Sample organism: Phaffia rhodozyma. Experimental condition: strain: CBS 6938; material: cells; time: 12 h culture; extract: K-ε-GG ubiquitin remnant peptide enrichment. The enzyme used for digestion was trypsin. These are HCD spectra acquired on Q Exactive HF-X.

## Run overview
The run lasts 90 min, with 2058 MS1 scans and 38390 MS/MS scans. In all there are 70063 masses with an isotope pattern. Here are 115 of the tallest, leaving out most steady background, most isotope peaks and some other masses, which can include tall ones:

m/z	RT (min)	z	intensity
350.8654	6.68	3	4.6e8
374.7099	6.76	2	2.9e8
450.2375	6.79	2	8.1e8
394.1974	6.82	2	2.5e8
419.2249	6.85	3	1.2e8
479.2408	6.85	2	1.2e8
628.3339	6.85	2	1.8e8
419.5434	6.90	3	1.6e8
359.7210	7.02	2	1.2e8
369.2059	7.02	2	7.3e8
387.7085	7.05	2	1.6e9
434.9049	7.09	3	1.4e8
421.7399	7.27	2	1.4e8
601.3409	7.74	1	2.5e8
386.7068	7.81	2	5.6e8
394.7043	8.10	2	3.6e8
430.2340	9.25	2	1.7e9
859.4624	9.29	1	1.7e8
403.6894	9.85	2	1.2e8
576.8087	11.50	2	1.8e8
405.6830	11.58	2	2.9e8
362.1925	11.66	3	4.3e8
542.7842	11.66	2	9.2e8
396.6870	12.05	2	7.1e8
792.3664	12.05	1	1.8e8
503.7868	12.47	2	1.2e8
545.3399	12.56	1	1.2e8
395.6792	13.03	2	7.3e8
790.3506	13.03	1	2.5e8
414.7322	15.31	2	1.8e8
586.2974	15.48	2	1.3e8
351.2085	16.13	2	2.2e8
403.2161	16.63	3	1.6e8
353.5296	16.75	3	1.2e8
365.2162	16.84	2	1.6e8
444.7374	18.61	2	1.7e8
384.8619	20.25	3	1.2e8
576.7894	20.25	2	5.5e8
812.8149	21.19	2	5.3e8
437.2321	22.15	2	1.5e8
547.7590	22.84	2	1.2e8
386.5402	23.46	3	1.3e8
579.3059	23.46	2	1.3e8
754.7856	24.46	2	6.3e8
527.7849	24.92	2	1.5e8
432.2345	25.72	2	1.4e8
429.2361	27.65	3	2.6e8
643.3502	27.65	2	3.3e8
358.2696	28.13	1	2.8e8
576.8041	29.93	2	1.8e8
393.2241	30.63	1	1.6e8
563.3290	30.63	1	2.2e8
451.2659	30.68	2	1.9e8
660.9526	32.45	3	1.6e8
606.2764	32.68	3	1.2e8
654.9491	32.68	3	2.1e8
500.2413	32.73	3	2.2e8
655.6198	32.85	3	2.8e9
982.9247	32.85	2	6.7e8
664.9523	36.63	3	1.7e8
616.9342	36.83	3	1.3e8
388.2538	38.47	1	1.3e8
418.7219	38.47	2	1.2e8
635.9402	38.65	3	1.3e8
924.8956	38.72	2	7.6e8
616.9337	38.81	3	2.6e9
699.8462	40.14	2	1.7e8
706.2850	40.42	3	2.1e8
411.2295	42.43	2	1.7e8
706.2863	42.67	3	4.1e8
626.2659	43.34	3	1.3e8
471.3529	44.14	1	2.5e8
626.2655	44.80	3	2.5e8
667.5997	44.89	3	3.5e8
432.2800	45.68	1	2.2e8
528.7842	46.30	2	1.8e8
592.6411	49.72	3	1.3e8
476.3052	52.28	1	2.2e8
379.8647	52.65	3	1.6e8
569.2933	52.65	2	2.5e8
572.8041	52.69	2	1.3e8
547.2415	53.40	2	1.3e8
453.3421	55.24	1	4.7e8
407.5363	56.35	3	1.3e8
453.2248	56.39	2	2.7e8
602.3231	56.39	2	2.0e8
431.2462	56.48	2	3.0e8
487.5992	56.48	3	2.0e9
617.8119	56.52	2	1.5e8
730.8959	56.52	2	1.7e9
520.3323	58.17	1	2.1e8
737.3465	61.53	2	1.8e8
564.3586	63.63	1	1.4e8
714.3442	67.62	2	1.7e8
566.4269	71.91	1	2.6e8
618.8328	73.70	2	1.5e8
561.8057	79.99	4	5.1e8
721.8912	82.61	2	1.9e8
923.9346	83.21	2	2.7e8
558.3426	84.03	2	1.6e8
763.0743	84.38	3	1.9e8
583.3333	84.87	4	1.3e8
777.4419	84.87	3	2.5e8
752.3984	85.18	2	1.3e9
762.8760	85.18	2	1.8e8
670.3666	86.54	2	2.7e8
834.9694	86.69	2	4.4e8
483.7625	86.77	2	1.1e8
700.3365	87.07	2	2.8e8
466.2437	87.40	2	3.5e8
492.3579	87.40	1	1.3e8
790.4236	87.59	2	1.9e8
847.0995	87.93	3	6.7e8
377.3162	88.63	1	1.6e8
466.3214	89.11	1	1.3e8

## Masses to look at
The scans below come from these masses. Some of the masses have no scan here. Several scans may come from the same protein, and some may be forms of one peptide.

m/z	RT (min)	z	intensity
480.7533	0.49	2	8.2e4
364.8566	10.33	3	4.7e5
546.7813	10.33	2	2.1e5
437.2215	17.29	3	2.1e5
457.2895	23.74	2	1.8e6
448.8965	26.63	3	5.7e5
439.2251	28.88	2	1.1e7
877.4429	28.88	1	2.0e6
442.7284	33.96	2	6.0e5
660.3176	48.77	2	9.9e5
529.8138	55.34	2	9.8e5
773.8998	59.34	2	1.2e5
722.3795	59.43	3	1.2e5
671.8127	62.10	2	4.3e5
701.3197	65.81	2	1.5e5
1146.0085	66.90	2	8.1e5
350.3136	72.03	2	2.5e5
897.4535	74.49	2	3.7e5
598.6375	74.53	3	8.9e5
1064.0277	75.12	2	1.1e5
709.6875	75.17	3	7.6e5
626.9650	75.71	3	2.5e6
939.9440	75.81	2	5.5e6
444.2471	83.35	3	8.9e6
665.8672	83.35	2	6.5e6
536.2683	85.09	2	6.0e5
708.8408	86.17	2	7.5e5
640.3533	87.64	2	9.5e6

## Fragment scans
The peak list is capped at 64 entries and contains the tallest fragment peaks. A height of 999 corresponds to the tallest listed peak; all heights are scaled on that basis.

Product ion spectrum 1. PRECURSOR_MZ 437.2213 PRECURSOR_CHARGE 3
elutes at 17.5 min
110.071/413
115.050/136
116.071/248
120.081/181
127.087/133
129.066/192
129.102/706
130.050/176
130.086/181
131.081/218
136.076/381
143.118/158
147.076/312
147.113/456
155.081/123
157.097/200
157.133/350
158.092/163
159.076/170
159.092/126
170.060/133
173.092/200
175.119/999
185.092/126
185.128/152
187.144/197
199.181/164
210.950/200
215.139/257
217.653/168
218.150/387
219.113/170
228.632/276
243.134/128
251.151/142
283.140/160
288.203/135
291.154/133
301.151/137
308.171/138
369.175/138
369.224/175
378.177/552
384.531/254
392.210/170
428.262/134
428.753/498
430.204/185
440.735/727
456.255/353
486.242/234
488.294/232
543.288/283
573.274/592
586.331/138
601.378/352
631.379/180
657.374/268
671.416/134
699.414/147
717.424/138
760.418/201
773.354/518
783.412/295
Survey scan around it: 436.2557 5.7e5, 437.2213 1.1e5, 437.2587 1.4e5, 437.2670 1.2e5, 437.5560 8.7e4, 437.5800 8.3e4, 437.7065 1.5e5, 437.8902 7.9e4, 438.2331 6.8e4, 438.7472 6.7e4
First choice: TGPSSPPLSSSHR 0.99
Source protein: FOG: FHA domain (A0A0F7SJK8, Phaffia rhodozyma)
Explained peaks: 110.071: imm. H; 131.081: a2; 158.092: y1-NH3; 159.076: b2; 175.119: y1; 369.175: internal PSSP; 384.531: y11+++; 392.210: y7++; 440.735: y8++; 486.242: y4; 573.274: y5; 783.412: y7

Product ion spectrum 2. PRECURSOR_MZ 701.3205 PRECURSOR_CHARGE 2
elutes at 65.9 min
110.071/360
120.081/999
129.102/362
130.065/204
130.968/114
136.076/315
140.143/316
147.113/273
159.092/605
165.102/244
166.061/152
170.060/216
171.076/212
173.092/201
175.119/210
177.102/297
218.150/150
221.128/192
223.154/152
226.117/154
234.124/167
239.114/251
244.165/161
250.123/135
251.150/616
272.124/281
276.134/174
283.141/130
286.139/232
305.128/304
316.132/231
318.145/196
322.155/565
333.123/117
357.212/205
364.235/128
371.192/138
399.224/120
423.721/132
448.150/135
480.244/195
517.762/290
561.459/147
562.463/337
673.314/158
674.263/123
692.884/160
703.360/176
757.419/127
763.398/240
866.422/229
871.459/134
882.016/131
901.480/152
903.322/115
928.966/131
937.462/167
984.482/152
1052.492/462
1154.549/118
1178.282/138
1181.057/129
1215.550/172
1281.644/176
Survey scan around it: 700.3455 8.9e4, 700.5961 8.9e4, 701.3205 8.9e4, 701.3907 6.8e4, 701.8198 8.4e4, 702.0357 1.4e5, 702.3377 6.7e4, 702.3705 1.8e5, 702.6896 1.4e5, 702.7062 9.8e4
First choice: WYDAYGEQLEK 0.99
Source protein: Predicted dehydrogenase (A0A0F7SFM9, Phaffia rhodozyma)
Explained peaks: 129.102: y1-H2O; 136.076: imm. Y; 147.113: y1; 159.092: imm. W; 322.155: a2; 371.192: internal EQL; 703.360: y6; 866.422: y7; 937.462: y8; 1052.492: y9; 1215.550: y10

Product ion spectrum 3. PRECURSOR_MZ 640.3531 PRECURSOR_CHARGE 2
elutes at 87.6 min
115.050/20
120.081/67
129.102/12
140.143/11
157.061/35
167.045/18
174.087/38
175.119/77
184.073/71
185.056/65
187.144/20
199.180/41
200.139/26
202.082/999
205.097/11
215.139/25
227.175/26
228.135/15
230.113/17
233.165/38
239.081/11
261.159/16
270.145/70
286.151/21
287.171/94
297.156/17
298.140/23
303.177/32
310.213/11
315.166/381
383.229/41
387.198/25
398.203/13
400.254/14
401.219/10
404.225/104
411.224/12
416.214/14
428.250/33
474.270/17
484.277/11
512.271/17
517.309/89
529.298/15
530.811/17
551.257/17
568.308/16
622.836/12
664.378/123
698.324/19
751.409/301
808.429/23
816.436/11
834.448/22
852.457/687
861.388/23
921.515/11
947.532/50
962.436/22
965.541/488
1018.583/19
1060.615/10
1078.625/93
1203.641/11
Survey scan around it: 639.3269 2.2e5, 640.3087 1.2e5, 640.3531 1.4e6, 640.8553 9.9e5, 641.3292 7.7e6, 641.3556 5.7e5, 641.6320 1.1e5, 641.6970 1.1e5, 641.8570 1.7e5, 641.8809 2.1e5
First choice: SNILTSFLTQR 0.99
Source protein: protein disulfide-isomerase (A0A0F7SW28, Phaffia rhodozyma)
Explained peaks: 120.081: imm. F; 174.087: a2; 175.119: y1; 184.073: b2-H2O; 185.056: b2-NH3; 187.144: internal LT-CO; 199.180: internal IL-CO; 200.139: internal NI-CO; 202.082: b2; 215.139: internal LT; 227.175: internal IL; 228.135: internal NI; 230.113: internal TQ; 233.165: internal FL-CO; 261.159: internal FL; 286.151: y2-NH3; 287.171: a3; 297.156: b3-H2O; 298.140: b3-NH3; 303.177: y2; 315.166: b3; 387.198: y3-NH3; 400.254: a4; 404.225: y3; 411.224: b4-NH3; 428.250: b4; 474.270: y8-H2O++; 512.271: b5-NH3; 517.309: y4; 529.298: b5; 530.811: y9-H2O++; 664.378: y5; 751.409: y6; 834.448: y7-H2O; 852.457: y7; 947.532: y8-H2O; 965.541: y8; 1060.615: y9-H2O; 1078.625: y9

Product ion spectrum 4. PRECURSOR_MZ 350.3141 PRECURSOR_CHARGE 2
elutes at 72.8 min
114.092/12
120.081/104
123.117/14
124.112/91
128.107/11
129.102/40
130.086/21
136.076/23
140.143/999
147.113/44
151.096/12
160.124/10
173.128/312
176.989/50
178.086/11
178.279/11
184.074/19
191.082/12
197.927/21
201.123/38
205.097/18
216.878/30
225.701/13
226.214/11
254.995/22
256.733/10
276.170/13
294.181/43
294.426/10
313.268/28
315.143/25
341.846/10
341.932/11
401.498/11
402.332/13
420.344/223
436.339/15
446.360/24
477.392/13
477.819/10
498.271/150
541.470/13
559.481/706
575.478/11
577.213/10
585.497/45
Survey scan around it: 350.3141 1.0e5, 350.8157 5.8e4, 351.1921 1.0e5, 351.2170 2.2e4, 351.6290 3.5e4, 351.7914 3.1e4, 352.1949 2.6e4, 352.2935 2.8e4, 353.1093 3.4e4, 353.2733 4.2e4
First choice: no reliable match

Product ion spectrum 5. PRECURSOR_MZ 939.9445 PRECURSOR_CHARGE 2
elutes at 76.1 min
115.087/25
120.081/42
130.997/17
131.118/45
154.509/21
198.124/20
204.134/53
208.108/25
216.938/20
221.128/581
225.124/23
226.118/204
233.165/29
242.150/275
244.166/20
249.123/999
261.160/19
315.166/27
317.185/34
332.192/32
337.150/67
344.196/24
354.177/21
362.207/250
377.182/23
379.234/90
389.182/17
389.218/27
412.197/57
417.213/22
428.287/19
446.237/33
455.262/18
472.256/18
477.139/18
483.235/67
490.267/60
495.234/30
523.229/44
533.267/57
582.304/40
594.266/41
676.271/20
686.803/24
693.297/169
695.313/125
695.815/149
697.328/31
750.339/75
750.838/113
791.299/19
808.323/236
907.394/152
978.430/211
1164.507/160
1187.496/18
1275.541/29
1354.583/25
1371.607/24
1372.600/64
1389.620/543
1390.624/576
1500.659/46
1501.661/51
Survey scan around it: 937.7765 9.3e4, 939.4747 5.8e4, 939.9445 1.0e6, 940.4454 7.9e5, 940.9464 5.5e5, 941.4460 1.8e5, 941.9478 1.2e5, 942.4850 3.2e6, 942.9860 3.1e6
First choice: TFIQPQWAVDC[+57.0215]SNQGK 0.99
Source protein: Pescadillo homolog (NOP7, A0A0F7SQM4, Phaffia rhodozyma)
Explained peaks: 120.081: imm. F; 198.124: internal QP-CO; 204.134: y2; 221.128: a2; 226.118: internal QP; 233.165: internal FI-CO; 242.150: internal IQ; 249.123: b2; 261.160: internal FI; 315.166: y3-NH3; 332.192: y3; 344.196: b3-H2O; 354.177: internal QPQ; 362.207: b3; 389.218: internal FIQ; 412.197: internal PQW; 446.237: y4; 472.256: b4-H2O; 477.139: internal DC[+57.0215]SN; 483.235: internal PQWA; 490.267: b4; 533.267: y5; 582.304: internal PQWAV; 676.271: y6-NH3; 686.803: y12-NH3++; 693.297: y6; 695.313: y12++; 695.815: y12++ isotope; 697.328: internal PQWAVD; 750.339: y13-H2O++; 750.838: y13-H2O++ isotope; 791.299: y7-NH3; 808.323: y7; 907.394: y8; 978.430: y9; 1164.507: y10; 1275.541: y11-NH3; 1371.607: y12-H2O; 1372.600: y12-NH3; 1389.620: y12; 1390.624: y12 isotope; 1500.659: y13-NH3; 1501.661: y13-NH3 isotope

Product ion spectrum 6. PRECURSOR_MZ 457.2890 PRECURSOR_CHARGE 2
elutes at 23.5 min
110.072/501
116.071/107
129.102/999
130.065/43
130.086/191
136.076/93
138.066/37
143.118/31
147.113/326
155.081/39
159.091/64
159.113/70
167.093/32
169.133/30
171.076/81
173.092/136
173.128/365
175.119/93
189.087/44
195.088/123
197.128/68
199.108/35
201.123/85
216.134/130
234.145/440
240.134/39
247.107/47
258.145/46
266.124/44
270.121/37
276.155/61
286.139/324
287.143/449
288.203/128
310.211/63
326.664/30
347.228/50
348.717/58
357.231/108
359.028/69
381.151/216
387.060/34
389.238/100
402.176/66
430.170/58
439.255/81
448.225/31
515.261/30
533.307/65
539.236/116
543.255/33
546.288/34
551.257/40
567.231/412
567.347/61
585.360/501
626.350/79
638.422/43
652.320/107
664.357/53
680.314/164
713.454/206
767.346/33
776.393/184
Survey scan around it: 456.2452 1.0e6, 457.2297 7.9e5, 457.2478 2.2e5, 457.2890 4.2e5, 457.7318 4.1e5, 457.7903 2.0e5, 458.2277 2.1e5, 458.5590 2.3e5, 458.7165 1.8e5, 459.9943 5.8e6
First choice: SLKPVLEK 0.85
Source protein: protein disulfide-isomerase (A0A0F7SW28, Phaffia rhodozyma)
Explained peaks: 129.102: y1-H2O; 130.086: y1-NH3; 147.113: y1; 173.128: a2; 201.123: b2; 258.145: y2-H2O; 276.155: y2; 310.211: internal PVL; 348.717: y6-NH3++; 357.231: y6++; 389.238: y3; 439.255: internal PVLE; 567.347: y5-H2O; 585.360: y5; 638.422: b6; 713.454: y6
Likely interfering peptide: HGADWISK, 2+, precursor 457.23. Ions: 195.088: b2; 234.145: y2; 266.124: b3; 347.228: y3; 381.151: b4; 533.307: y4; 567.231: b5; 680.314: b6; 767.346: b7; 776.393: y7

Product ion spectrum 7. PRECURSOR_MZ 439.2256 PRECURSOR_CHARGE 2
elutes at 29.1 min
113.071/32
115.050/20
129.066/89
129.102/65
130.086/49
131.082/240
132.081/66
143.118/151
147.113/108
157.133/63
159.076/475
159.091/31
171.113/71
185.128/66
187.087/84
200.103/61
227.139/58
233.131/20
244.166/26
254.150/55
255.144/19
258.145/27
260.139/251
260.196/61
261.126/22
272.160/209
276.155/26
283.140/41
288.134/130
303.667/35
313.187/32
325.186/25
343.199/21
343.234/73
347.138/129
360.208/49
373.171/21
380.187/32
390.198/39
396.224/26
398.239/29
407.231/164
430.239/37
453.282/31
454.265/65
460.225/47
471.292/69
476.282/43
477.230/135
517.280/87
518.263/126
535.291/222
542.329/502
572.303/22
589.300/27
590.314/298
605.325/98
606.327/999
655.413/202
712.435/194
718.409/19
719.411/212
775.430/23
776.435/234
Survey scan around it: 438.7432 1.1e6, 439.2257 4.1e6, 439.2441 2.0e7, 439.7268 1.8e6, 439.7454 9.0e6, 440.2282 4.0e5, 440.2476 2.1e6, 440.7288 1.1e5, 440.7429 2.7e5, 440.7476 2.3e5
First choice: TWISNEK 0.95
Source protein: protein disulfide-isomerase (A0A0F7SW28, Phaffia rhodozyma)
Explained peaks: 129.102: y1-H2O; 130.086: y1-NH3; 147.113: y1; 159.091: imm. W; 258.145: y2-H2O; 260.139: a2; 276.155: y2; 288.134: b2; 373.171: y3-NH3; 380.187: y6-NH3++; 390.198: y3; 477.230: y4; 572.303: y5-H2O; 590.314: y5
Likely interfering peptide: TGIETISR, 2+, precursor 438.74. Ions: 159.076: b2; 272.160: b3; 476.282: y4; 605.325: y5; 718.409: y6; 775.430: y7

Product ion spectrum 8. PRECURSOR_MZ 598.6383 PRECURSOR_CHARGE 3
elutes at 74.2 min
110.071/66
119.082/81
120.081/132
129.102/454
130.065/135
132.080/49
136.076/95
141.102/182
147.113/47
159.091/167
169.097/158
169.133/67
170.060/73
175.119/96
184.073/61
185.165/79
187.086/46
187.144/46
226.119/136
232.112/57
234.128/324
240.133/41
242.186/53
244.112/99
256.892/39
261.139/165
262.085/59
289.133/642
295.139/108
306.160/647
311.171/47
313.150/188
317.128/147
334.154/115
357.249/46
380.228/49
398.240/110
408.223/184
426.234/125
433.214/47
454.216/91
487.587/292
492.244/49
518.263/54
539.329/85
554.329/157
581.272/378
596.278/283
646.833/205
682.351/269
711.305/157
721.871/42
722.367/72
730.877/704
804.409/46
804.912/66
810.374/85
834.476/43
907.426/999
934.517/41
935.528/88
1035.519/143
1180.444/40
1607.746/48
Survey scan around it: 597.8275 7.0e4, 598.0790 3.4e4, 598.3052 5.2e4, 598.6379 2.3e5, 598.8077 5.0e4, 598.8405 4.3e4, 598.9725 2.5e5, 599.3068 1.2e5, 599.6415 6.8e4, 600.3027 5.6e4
First choice: WFPAGSLKPVDYNSGR 0.99
Source protein: protein disulfide-isomerase (A0A0F7SW28, Phaffia rhodozyma)
Explained peaks: 120.081: imm. F; 136.076: imm. Y; 141.102: internal PA-CO; 159.091: imm. W; 169.097: internal PA; 175.119: y1; 226.119: internal PAG; 242.186: internal LK; 306.160: a2; 313.150: internal PAGS; 334.154: b2; 426.234: internal PAGSL; 433.214: y4; 454.216: y8++; 487.587: y14+++; 518.263: y9++; 554.329: internal PAGSLK; 596.278: y5; 646.833: y12++; 682.351: y13++; 711.305: y6; 721.871: y14-H2O++; 722.367: y14-NH3++; 730.877: y14++; 804.409: y15++; 804.912: y15++ isotope; 810.374: y7; 907.426: y8; 1035.519: y9

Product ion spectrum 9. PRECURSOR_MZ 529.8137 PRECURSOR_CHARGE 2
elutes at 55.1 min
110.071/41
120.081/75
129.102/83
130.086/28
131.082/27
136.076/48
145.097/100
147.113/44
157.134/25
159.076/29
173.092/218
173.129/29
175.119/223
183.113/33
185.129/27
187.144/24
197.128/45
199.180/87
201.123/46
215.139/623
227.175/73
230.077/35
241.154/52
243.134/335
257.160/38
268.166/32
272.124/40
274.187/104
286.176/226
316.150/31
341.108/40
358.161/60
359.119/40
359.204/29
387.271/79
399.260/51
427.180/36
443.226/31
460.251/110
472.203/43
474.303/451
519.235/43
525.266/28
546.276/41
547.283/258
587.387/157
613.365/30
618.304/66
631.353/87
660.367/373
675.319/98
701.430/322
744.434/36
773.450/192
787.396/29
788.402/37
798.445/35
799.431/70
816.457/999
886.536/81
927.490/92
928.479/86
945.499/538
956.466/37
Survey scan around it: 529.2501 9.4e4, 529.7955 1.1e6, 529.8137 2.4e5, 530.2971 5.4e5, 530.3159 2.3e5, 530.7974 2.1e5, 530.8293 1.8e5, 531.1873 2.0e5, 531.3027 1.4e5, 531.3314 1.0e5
First choice: TALLLSPSTR 0.99
Source protein: Alpha-1,3/1,6-mannosyltransferase ALG2 (A0A0F7SF03, Phaffia rhodozyma)
Explained peaks: 145.097: a2; 173.092: b2; 175.119: y1; 268.166: b3-H2O; 272.124: internal SPS; 286.176: b3; 399.260: b4; 443.226: y4-NH3; 460.251: y4; 547.283: y5; 660.367: y6; 773.450: y7; 886.536: y8

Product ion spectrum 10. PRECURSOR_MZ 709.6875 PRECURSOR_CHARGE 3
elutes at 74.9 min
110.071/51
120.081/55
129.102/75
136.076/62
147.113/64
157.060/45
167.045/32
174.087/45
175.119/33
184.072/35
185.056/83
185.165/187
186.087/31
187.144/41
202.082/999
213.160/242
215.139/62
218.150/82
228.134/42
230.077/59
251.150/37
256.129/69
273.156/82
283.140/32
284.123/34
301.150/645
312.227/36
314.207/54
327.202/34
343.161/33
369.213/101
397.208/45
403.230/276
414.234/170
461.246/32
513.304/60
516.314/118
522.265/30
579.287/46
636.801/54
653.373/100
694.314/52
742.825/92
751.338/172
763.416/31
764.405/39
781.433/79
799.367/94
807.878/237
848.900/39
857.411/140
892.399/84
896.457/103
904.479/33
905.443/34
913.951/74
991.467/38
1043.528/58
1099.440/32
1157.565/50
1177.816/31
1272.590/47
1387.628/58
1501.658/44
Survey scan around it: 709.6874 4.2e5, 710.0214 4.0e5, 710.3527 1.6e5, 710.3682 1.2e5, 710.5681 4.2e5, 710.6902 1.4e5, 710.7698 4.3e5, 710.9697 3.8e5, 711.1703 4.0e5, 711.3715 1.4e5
First choice: SNVLVLNDDNFDQHIGQAK 0.99
Source protein: protein disulfide-isomerase (A0A0F7SW28, Phaffia rhodozyma)
Explained peaks: 110.071: imm. H; 120.081: imm. F; 129.102: y1-H2O; 147.113: y1; 174.087: a2; 184.072: b2-H2O; 185.056: b2-NH3; 185.165: internal VL-CO; 186.087: internal GQ; 202.082: b2; 213.160: internal VL; 218.150: y2; 228.134: internal LN; 230.077: internal ND; 251.150: internal HI; 273.156: a3; 283.140: b3-H2O; 284.123: b3-NH3; 301.150: b3; 312.227: internal VLV; 327.202: internal NVL; 343.161: internal LND; 397.208: b4-NH3; 403.230: y4; 414.234: b4; 513.304: b5; 516.314: y5; 522.265: y9++; 579.287: y10++; 636.801: y11++; 653.373: y6; 694.314: y12++; 742.825: y13-NH3++; 751.338: y13++; 764.405: y7-NH3; 781.433: y7; 799.367: y14-NH3++; 807.878: y14++; 848.900: y15-NH3++; 857.411: y15++; 896.457: y8; 905.443: y16-NH3++; 913.951: y16++; 1043.528: y9; 1157.565: y10; 1272.590: y11; 1387.628: y12; 1501.658: y13

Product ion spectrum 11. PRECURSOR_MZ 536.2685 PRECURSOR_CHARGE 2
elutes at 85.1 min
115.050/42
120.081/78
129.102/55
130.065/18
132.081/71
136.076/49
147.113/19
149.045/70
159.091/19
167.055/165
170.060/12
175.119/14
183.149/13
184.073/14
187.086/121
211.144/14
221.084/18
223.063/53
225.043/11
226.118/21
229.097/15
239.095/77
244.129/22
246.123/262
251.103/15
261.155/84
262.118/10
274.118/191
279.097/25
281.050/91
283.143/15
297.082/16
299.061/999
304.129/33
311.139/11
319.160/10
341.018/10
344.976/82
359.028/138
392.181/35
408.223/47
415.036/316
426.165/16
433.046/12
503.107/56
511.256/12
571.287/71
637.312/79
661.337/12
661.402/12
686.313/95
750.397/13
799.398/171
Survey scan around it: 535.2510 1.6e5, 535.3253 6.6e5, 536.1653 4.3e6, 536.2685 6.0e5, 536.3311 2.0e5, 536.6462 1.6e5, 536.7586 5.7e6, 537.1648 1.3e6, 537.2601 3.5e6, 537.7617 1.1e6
First choice: SSFLPSFMR 0.90
Source protein: FOG: FHA domain (A0A0F7SJK8, Phaffia rhodozyma)
Explained peaks: 120.081: imm. F; 175.119: y1; 262.118: y4-NH3++; 304.129: b3-H2O; 319.160: y5++; 637.312: y5; 750.397: y6
Likely interfering peptide: SWIDYFNK, 2+, precursor 536.76. Ions: 147.113: y1; 261.155: y2; 274.118: b2; 408.223: y3; 571.287: y4; 686.313: y5; 799.398: y6

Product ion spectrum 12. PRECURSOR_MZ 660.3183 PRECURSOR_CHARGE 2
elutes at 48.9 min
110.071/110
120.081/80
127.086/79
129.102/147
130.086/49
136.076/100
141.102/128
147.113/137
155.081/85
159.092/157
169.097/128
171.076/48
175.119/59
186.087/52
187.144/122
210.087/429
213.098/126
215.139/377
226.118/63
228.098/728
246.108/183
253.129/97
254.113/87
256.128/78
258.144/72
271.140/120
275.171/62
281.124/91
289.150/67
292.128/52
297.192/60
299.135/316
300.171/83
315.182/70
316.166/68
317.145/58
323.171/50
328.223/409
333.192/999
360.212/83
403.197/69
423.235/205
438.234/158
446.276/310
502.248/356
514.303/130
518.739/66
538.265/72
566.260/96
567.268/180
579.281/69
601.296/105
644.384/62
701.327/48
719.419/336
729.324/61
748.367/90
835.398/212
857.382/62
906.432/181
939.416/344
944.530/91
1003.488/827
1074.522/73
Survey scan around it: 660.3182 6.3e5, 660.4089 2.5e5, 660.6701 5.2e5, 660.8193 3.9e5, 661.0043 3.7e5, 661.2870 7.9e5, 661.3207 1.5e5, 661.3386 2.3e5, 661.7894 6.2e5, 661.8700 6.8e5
First choice: GSTAPASFYYQK 0.99
Source protein: Pescadillo homolog (NOP7, A0A0F7SQM4, Phaffia rhodozyma)
Explained peaks: 120.081: imm. F; 129.102: y1-H2O; 130.086: y1-NH3; 136.076: imm. Y; 147.113: y1; 228.098: b3-H2O; 246.108: b3; 256.128: internal PAS; 258.144: y2-NH3; 275.171: y2; 289.150: a4; 299.135: b4-H2O; 317.145: b4; 403.197: internal PASF; 438.234: y3; 502.248: y8++; 566.260: internal PASFY; 579.281: y10-H2O++; 601.296: y4; 701.327: b8-H2O; 729.324: internal PASFYY; 748.367: y5; 835.398: y6; 906.432: y7; 1003.488: y8; 1074.522: y9

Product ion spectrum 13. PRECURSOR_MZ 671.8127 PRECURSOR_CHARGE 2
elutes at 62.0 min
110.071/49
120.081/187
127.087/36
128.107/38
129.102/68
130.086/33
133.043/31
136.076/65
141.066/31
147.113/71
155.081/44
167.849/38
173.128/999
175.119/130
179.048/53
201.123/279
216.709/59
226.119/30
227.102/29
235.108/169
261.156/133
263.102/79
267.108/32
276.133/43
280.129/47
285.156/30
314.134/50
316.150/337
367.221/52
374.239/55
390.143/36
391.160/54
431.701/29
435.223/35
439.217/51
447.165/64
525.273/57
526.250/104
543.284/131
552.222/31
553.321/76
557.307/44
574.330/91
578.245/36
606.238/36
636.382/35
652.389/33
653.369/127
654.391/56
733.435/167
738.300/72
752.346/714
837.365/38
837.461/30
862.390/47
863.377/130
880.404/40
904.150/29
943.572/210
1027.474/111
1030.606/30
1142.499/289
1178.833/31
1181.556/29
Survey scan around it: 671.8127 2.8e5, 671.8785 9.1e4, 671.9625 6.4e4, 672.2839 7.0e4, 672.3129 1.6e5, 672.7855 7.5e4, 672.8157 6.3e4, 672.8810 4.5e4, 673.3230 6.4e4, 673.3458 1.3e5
First choice: SIDFQPESYEK 0.99
Source protein: protein disulfide-isomerase (A0A0F7SW28, Phaffia rhodozyma)
Explained peaks: 120.081: imm. F; 129.102: y1-H2O; 130.086: y1-NH3; 136.076: imm. Y; 147.113: y1; 173.128: a2; 201.123: b2; 226.119: internal QP; 227.102: internal PE; 235.108: internal DF-CO; 263.102: internal DF; 276.133: internal FQ; 314.134: internal PES; 316.150: b3; 391.160: internal DFQ; 431.701: y7-H2O++; 439.217: y3; 526.250: y4; 606.238: internal PESYE; 752.346: y6; 862.390: y7-H2O; 863.377: y7-NH3; 880.404: y7; 1027.474: y8; 1142.499: y9

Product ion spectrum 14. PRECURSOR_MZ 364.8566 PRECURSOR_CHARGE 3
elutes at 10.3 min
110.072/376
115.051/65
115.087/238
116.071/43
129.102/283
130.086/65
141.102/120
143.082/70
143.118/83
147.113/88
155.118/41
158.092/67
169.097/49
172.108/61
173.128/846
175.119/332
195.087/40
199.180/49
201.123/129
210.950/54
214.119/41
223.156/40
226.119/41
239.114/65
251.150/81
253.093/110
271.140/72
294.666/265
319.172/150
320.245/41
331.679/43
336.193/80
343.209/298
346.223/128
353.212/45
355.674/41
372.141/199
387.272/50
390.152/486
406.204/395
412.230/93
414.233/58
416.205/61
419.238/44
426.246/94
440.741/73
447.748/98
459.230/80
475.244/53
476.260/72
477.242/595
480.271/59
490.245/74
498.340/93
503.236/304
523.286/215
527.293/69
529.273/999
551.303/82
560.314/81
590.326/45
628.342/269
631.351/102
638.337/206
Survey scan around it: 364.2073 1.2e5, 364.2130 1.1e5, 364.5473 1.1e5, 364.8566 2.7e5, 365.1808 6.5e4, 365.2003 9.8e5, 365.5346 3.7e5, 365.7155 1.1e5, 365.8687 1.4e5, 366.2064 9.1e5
First choice: DHHLIASGSR 0.99
Source protein: Nuclear pore complex component (Sc Seh1) (A0A0F7SNY1, Phaffia rhodozyma)
Explained peaks: 110.072: imm. H; 158.092: y1-NH3; 175.119: y1; 253.093: b2; 319.172: y3; 372.141: b3-H2O; 390.152: b3; 406.204: y4; 416.205: b8++; 459.230: y5-H2O; 475.244: a4; 477.242: y5; 503.236: b4; 590.326: y6

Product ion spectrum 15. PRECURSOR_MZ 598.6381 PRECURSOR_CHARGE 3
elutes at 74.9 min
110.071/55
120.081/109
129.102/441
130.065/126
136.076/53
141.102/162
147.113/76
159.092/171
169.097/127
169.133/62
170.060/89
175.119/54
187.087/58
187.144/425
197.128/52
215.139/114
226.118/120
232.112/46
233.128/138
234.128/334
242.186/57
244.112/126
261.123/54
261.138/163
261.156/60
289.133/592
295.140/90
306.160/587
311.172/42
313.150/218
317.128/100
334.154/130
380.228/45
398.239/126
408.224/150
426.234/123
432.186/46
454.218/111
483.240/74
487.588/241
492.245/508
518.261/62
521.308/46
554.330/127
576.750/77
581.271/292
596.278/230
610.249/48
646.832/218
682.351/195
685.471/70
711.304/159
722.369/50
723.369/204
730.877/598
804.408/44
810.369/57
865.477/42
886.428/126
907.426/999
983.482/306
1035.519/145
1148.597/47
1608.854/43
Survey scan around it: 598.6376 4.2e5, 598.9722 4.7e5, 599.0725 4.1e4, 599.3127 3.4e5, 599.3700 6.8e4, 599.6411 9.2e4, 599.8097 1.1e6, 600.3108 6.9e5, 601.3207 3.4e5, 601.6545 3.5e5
The same precursor as scan 8. Recurring here: that scan's y8++, y9, y9++, y12++, y13++, y14++, y14+++ and y15++.
First choice: WFPAGSLKPVDYNSGR 0.99
Source protein: protein disulfide-isomerase (A0A0F7SW28, Phaffia rhodozyma)
Explained peaks: 120.081: imm. F; 136.076: imm. Y; 159.092: imm. W; 175.119: y1; 226.118: internal PAG; 306.160: a2; 313.150: internal PAGS; 334.154: b2; 426.234: internal PAGSL; 454.218: y8++; 487.588: y14+++; 518.261: y9++; 554.330: internal PAGSLK; 596.278: y5; 646.832: y12++; 682.351: y13++; 711.304: y6; 722.369: y14-NH3++; 730.877: y14++; 804.408: y15++; 810.369: y7; 907.426: y8; 1035.519: y9; 1148.597: y10
Likely interfering peptide: TIPYSDFINK, 2+, precursor 599.31. Ions: 147.113: y1; 215.139: b2; 261.156: y2; 521.308: y4; 723.369: y6; 886.428: y7; 983.482: y8

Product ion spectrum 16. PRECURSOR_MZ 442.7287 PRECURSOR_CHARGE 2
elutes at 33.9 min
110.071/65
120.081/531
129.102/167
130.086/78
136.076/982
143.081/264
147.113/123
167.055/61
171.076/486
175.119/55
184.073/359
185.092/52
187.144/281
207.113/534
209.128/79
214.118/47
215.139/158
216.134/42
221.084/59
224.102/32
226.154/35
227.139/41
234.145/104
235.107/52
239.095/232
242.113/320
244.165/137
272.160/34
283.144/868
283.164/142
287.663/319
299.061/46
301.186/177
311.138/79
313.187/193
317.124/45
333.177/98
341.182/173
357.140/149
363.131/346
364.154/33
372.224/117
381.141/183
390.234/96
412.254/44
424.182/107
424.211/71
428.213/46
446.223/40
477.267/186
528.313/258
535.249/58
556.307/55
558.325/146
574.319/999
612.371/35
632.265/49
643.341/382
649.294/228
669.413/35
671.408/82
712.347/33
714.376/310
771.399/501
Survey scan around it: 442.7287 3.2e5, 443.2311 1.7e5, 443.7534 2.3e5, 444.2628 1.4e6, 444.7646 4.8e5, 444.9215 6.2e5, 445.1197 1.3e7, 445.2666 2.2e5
First choice: YFPSGVSK 0.99
Source protein: protein disulfide-isomerase (A0A0F7SW28, Phaffia rhodozyma)
Explained peaks: 120.081: imm. F; 129.102: y1-H2O; 130.086: y1-NH3; 136.076: imm. Y; 147.113: y1; 216.134: y2-H2O; 224.102: internal PSG-H2O; 234.145: y2; 242.113: internal PSG; 283.144: a2; 287.663: y6++; 311.138: b2; 341.182: internal PSGV; 372.224: y4-H2O; 390.234: y4; 428.213: internal PSGVS; 477.267: y5; 556.307: y6-H2O; 574.319: y6

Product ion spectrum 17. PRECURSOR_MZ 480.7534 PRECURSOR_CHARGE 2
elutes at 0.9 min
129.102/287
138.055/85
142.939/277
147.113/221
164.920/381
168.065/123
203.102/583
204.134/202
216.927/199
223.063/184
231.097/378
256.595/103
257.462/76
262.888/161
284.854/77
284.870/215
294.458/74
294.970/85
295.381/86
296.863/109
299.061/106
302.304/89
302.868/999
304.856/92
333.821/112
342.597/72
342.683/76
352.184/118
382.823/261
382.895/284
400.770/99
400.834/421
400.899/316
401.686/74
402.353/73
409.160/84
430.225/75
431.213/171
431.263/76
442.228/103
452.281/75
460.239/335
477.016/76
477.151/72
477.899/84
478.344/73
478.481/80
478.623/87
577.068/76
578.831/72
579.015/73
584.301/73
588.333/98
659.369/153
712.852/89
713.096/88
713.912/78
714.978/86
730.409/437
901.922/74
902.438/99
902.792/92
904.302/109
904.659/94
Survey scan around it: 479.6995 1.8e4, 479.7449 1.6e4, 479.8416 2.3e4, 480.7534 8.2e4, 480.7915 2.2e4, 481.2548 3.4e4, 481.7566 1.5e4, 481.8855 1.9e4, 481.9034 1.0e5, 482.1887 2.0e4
First choice: TEAAKPSEK 0.99
Source protein: Pescadillo homolog (NOP7, A0A0F7SQM4, Phaffia rhodozyma)
Explained peaks: 129.102: y1-H2O; 147.113: y1; 203.102: a2; 231.097: b2; 430.225: y8++; 442.228: y4-H2O; 460.239: y4; 588.333: y5; 659.369: y6; 730.409: y7

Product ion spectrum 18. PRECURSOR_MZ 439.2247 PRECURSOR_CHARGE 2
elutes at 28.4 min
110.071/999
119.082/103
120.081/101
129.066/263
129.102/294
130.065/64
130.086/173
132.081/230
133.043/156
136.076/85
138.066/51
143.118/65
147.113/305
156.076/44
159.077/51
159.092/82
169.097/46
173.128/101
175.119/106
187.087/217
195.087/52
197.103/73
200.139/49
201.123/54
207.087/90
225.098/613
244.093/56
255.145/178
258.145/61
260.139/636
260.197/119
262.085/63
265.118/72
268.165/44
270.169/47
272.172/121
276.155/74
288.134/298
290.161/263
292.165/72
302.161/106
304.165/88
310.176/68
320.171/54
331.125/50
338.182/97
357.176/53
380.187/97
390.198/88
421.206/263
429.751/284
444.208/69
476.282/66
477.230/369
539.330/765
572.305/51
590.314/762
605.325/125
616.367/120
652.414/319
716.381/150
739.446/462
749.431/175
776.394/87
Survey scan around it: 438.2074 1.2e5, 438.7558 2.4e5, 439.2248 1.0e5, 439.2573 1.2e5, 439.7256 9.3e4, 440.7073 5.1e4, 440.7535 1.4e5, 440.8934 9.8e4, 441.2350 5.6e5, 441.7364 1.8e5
The same precursor as scan 7. Shared peaks include scan 7's b2, y1, y2, y3, y4 and y5.
First choice: TWISNEK 0.98
Source protein: protein disulfide-isomerase (A0A0F7SW28, Phaffia rhodozyma)
Explained peaks: 129.102: y1-H2O; 130.086: y1-NH3; 147.113: y1; 159.092: imm. W; 258.145: y2-H2O; 260.139: a2; 276.155: y2; 288.134: b2; 331.125: internal SNE; 380.187: y6-NH3++; 390.198: y3; 444.208: internal ISNE; 477.230: y4; 572.305: y5-H2O; 590.314: y5; 776.394: y6
Likely interfering peptide: HSLPAVPR, 2+, precursor 438.76. Ions: 175.119: y1; 225.098: b2; 272.172: y2; 338.182: b3; 539.330: y5; 652.414: y6; 739.446: y7

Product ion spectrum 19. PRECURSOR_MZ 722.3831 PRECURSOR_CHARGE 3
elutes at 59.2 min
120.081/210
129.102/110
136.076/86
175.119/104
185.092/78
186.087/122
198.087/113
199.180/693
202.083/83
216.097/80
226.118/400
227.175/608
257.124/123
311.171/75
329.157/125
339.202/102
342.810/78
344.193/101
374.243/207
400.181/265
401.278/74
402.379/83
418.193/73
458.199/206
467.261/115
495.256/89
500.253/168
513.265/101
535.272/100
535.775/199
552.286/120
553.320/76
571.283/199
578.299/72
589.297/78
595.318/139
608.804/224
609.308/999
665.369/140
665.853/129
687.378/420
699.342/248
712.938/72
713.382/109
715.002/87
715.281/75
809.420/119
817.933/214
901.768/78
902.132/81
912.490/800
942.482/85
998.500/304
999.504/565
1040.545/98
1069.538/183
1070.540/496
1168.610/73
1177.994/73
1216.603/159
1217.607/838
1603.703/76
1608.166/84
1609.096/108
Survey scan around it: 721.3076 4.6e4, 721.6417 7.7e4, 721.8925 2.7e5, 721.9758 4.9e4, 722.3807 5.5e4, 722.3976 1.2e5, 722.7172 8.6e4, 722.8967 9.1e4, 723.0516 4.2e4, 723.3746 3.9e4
First choice: TTQSIPQLQQQPQPQSSLR 0.90
Source protein: FOG: FHA domain (A0A0F7SJK8, Phaffia rhodozyma)
Explained peaks: 175.119: y1; 185.092: b2-H2O; 344.193: y6++; 400.181: b4-H2O; 418.193: b4; 513.265: b5-H2O; 687.378: y6; 809.420: y14-NH3++; 817.933: y14++; 912.490: y8; 1040.545: y9; 1168.610: y10

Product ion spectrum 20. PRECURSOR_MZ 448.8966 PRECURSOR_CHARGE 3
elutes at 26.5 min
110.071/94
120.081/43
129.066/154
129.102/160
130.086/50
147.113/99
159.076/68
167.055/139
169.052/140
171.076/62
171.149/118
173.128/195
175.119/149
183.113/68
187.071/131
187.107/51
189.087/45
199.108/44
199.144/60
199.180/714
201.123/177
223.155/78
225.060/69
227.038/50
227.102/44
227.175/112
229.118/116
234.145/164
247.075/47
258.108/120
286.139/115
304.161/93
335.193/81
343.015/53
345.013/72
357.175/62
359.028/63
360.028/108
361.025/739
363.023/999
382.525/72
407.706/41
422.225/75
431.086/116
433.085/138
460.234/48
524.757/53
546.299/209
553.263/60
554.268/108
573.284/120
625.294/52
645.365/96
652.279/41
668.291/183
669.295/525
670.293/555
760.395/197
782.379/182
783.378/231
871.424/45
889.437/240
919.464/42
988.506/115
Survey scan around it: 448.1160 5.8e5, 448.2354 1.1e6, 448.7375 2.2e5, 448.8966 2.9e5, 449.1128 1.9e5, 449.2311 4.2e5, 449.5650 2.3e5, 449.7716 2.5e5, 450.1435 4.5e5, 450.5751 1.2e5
First choice: AGEVVEDVK[+114.0429]ER 0.99
Source protein: protein disulfide-isomerase (A0A0F7SW28, Phaffia rhodozyma)
Explained peaks: 129.066: b2; 175.119: y1; 258.108: b3; 304.161: y2; 357.175: b4; 546.299: y3; 645.365: y4; 760.395: y5; 871.424: y6-H2O; 889.437: y6; 988.506: y7
Likely interfering peptide: IIDMSTSK, 2+, precursor 447.73. Ions: 147.113: y1; 227.175: b2; 234.145: y2; 335.193: y3; 422.225: y4; 553.263: y5; 668.291: y6

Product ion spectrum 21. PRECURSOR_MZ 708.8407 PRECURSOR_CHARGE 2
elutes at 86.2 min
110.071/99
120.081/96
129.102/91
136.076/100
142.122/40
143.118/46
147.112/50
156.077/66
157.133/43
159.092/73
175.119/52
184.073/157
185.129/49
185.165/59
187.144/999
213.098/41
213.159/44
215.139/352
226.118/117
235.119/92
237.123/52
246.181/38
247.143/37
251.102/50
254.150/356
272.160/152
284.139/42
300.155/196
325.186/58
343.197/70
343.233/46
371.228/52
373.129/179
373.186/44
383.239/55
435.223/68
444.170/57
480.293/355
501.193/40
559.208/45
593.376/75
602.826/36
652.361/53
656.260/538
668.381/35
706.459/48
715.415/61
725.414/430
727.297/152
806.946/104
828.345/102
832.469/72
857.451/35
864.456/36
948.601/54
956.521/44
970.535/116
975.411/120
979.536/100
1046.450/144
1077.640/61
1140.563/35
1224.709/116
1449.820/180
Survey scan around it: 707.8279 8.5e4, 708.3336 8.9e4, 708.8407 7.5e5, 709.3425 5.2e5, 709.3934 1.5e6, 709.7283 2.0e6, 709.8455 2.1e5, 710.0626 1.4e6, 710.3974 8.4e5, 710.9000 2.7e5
First choice: GTLVAFTAPWC[+57.0215]GH 0.99
Source protein: protein disulfide-isomerase (A0A0F7SW28, Phaffia rhodozyma)
Explained peaks: 110.071: imm. H; 120.081: imm. F; 156.077: y1; 159.092: imm. W; 213.098: y2; 254.150: b3-H2O; 272.160: b3; 343.233: a4; 371.228: b4; 373.129: y3; 444.170: internal PWC[+57.0215]; 501.193: internal PWC[+57.0215]G; 559.208: y4; 656.260: y5; 727.297: y6; 828.345: y7; 975.411: y8; 1046.450: y9

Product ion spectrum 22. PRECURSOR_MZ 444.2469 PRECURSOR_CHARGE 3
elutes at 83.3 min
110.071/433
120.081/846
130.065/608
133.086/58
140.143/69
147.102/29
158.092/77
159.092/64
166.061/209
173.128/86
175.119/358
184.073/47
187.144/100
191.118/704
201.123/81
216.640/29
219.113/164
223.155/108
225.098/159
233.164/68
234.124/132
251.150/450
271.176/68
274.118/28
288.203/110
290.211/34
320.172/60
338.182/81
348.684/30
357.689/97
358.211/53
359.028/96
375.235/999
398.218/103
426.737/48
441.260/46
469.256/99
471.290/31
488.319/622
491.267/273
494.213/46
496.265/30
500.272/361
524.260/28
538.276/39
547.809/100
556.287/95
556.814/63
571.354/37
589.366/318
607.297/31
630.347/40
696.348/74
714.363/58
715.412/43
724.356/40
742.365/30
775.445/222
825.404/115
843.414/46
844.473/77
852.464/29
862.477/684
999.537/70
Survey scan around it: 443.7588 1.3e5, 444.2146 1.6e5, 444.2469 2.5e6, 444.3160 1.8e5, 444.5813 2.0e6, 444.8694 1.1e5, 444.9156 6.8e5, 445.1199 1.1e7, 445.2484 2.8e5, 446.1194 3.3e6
First choice: AFIHSWTLSLR 0.99
Source protein: Predicted dehydrogenase (A0A0F7SFM9, Phaffia rhodozyma)
Explained peaks: 110.071: imm. H; 120.081: imm. F; 158.092: y1-NH3; 159.092: imm. W; 173.128: internal LS-CO; 175.119: y1; 191.118: a2; 201.123: internal LS; 219.113: b2; 223.155: internal IH-CO; 225.098: internal HS; 251.150: internal IH; 271.176: y2-NH3; 274.118: internal SW; 288.203: y2; 320.172: internal IHS-H2O; 338.182: internal IHS; 358.211: y3-NH3; 375.235: y3; 398.218: internal FIH; 441.260: a4; 469.256: b4; 471.290: y4-NH3; 488.319: y4; 491.267: y8-H2O++; 500.272: y8++; 524.260: internal IHSW; 538.276: b5-H2O; 547.809: y9-H2O++; 556.287: b5; 556.814: y9++; 571.354: y5-H2O; 589.366: y5; 630.347: y10++; 724.356: b6-H2O; 742.365: b6; 775.445: y6; 825.404: b7-H2O; 843.414: b7; 844.473: y7-H2O; 862.477: y7; 999.537: y8

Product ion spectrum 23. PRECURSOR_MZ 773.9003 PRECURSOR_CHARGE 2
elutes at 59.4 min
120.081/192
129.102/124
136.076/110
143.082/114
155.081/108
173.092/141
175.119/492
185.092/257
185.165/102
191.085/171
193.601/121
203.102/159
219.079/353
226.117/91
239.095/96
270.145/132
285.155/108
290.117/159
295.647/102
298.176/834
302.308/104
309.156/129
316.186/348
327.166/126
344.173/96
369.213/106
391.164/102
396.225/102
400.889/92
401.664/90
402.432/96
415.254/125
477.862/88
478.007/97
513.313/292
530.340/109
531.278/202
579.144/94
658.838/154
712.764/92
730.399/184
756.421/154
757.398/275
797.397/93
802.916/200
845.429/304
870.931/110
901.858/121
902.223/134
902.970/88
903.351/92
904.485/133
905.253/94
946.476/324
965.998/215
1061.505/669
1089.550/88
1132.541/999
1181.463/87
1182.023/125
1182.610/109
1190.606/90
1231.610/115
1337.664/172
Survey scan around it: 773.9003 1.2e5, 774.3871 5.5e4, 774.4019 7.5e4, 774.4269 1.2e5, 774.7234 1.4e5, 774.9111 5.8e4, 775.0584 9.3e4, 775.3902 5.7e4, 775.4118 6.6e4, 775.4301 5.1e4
First choice: unassigned

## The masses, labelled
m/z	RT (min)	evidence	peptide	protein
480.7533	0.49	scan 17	TEAAKPSEK	NOP7
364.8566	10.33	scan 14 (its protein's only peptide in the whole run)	DHHLIASGSR	Nuclear pore complex component (Sc Seh1) (A0A0F7SNY1) (rests on one peptide)
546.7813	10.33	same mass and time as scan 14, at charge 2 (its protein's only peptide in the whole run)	DHHLIASGSR	Nuclear pore complex component (Sc Seh1) (A0A0F7SNY1) (rests on one peptide)
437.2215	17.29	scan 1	TGPSSPPLSSSHR	FOG: FHA domain (A0A0F7SJK8)
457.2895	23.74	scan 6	SLKPVLEK	protein disulfide-isomerase (A0A0F7SW28)
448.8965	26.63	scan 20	AGEVVEDVK[+114.0429]ER	protein disulfide-isomerase (A0A0F7SW28)
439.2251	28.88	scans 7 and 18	TWISNEK	protein disulfide-isomerase (A0A0F7SW28)
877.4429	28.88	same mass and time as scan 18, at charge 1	TWISNEK	protein disulfide-isomerase (A0A0F7SW28)
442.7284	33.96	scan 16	YFPSGVSK	protein disulfide-isomerase (A0A0F7SW28)
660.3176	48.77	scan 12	GSTAPASFYYQK	NOP7
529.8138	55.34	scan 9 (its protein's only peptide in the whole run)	TALLLSPSTR	Alpha-1,3/1,6-mannosyltransferase ALG2 (A0A0F7SF03) (rests on one peptide)
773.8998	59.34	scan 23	not assigned	-
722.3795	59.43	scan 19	TTQSIPQLQQQPQPQSSLR	FOG: FHA domain (A0A0F7SJK8)
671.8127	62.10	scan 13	SIDFQPESYEK	protein disulfide-isomerase (A0A0F7SW28)
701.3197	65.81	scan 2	WYDAYGEQLEK	Predicted dehydrogenase (A0A0F7SFM9)
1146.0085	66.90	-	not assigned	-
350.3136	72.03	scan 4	not assigned	-
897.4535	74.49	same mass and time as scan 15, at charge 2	WFPAGSLKPVDYNSGR	protein disulfide-isomerase (A0A0F7SW28)
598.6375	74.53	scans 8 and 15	WFPAGSLKPVDYNSGR	protein disulfide-isomerase (A0A0F7SW28)
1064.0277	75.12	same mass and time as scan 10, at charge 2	SNVLVLNDDNFDQHIGQAK	protein disulfide-isomerase (A0A0F7SW28)
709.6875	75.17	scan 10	SNVLVLNDDNFDQHIGQAK	protein disulfide-isomerase (A0A0F7SW28)
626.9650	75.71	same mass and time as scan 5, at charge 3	TFIQPQWAVDC[+57.0215]SNQGK	NOP7
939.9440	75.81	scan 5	TFIQPQWAVDC[+57.0215]SNQGK	NOP7
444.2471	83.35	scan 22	AFIHSWTLSLR	Predicted dehydrogenase (A0A0F7SFM9)
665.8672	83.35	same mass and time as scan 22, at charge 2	AFIHSWTLSLR	Predicted dehydrogenase (A0A0F7SFM9)
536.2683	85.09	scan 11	SSFLPSFMR	FOG: FHA domain (A0A0F7SJK8)
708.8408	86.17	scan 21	GTLVAFTAPWC[+57.0215]GH	protein disulfide-isomerase (A0A0F7SW28)
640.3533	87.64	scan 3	SNILTSFLTQR	protein disulfide-isomerase (A0A0F7SW28)

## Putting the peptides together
- Scans 1, 11 and 19: 3 peptides of FOG: FHA domain (A0A0F7SJK8, Phaffia rhodozyma). These scans cover residues 34-42, 123-141 and 153-165 of its 798 residues.
- Scans 2 and 22: 2 peptides of Predicted dehydrogenase (A0A0F7SFM9, Phaffia rhodozyma). These scans cover residues 171-181 and 254-264 of its 269 residues.
- Scans 3, 6, 7, 8, 10, 13, 15, 16, 18, 20 and 21: 9 peptides of protein disulfide-isomerase (A0A0F7SW28, Phaffia rhodozyma). These scans cover residues 16-34, 95-110, 155-167, 170-177, 217-235, 328-334, 358-368 and 394-404 of its 409 residues.
- Scans 5, 12 and 17: 3 peptides of Pescadillo homolog (NOP7, A0A0F7SQM4, Phaffia rhodozyma). These scans cover residues 56-67, 283-291 and 458-473 of its 677 residues.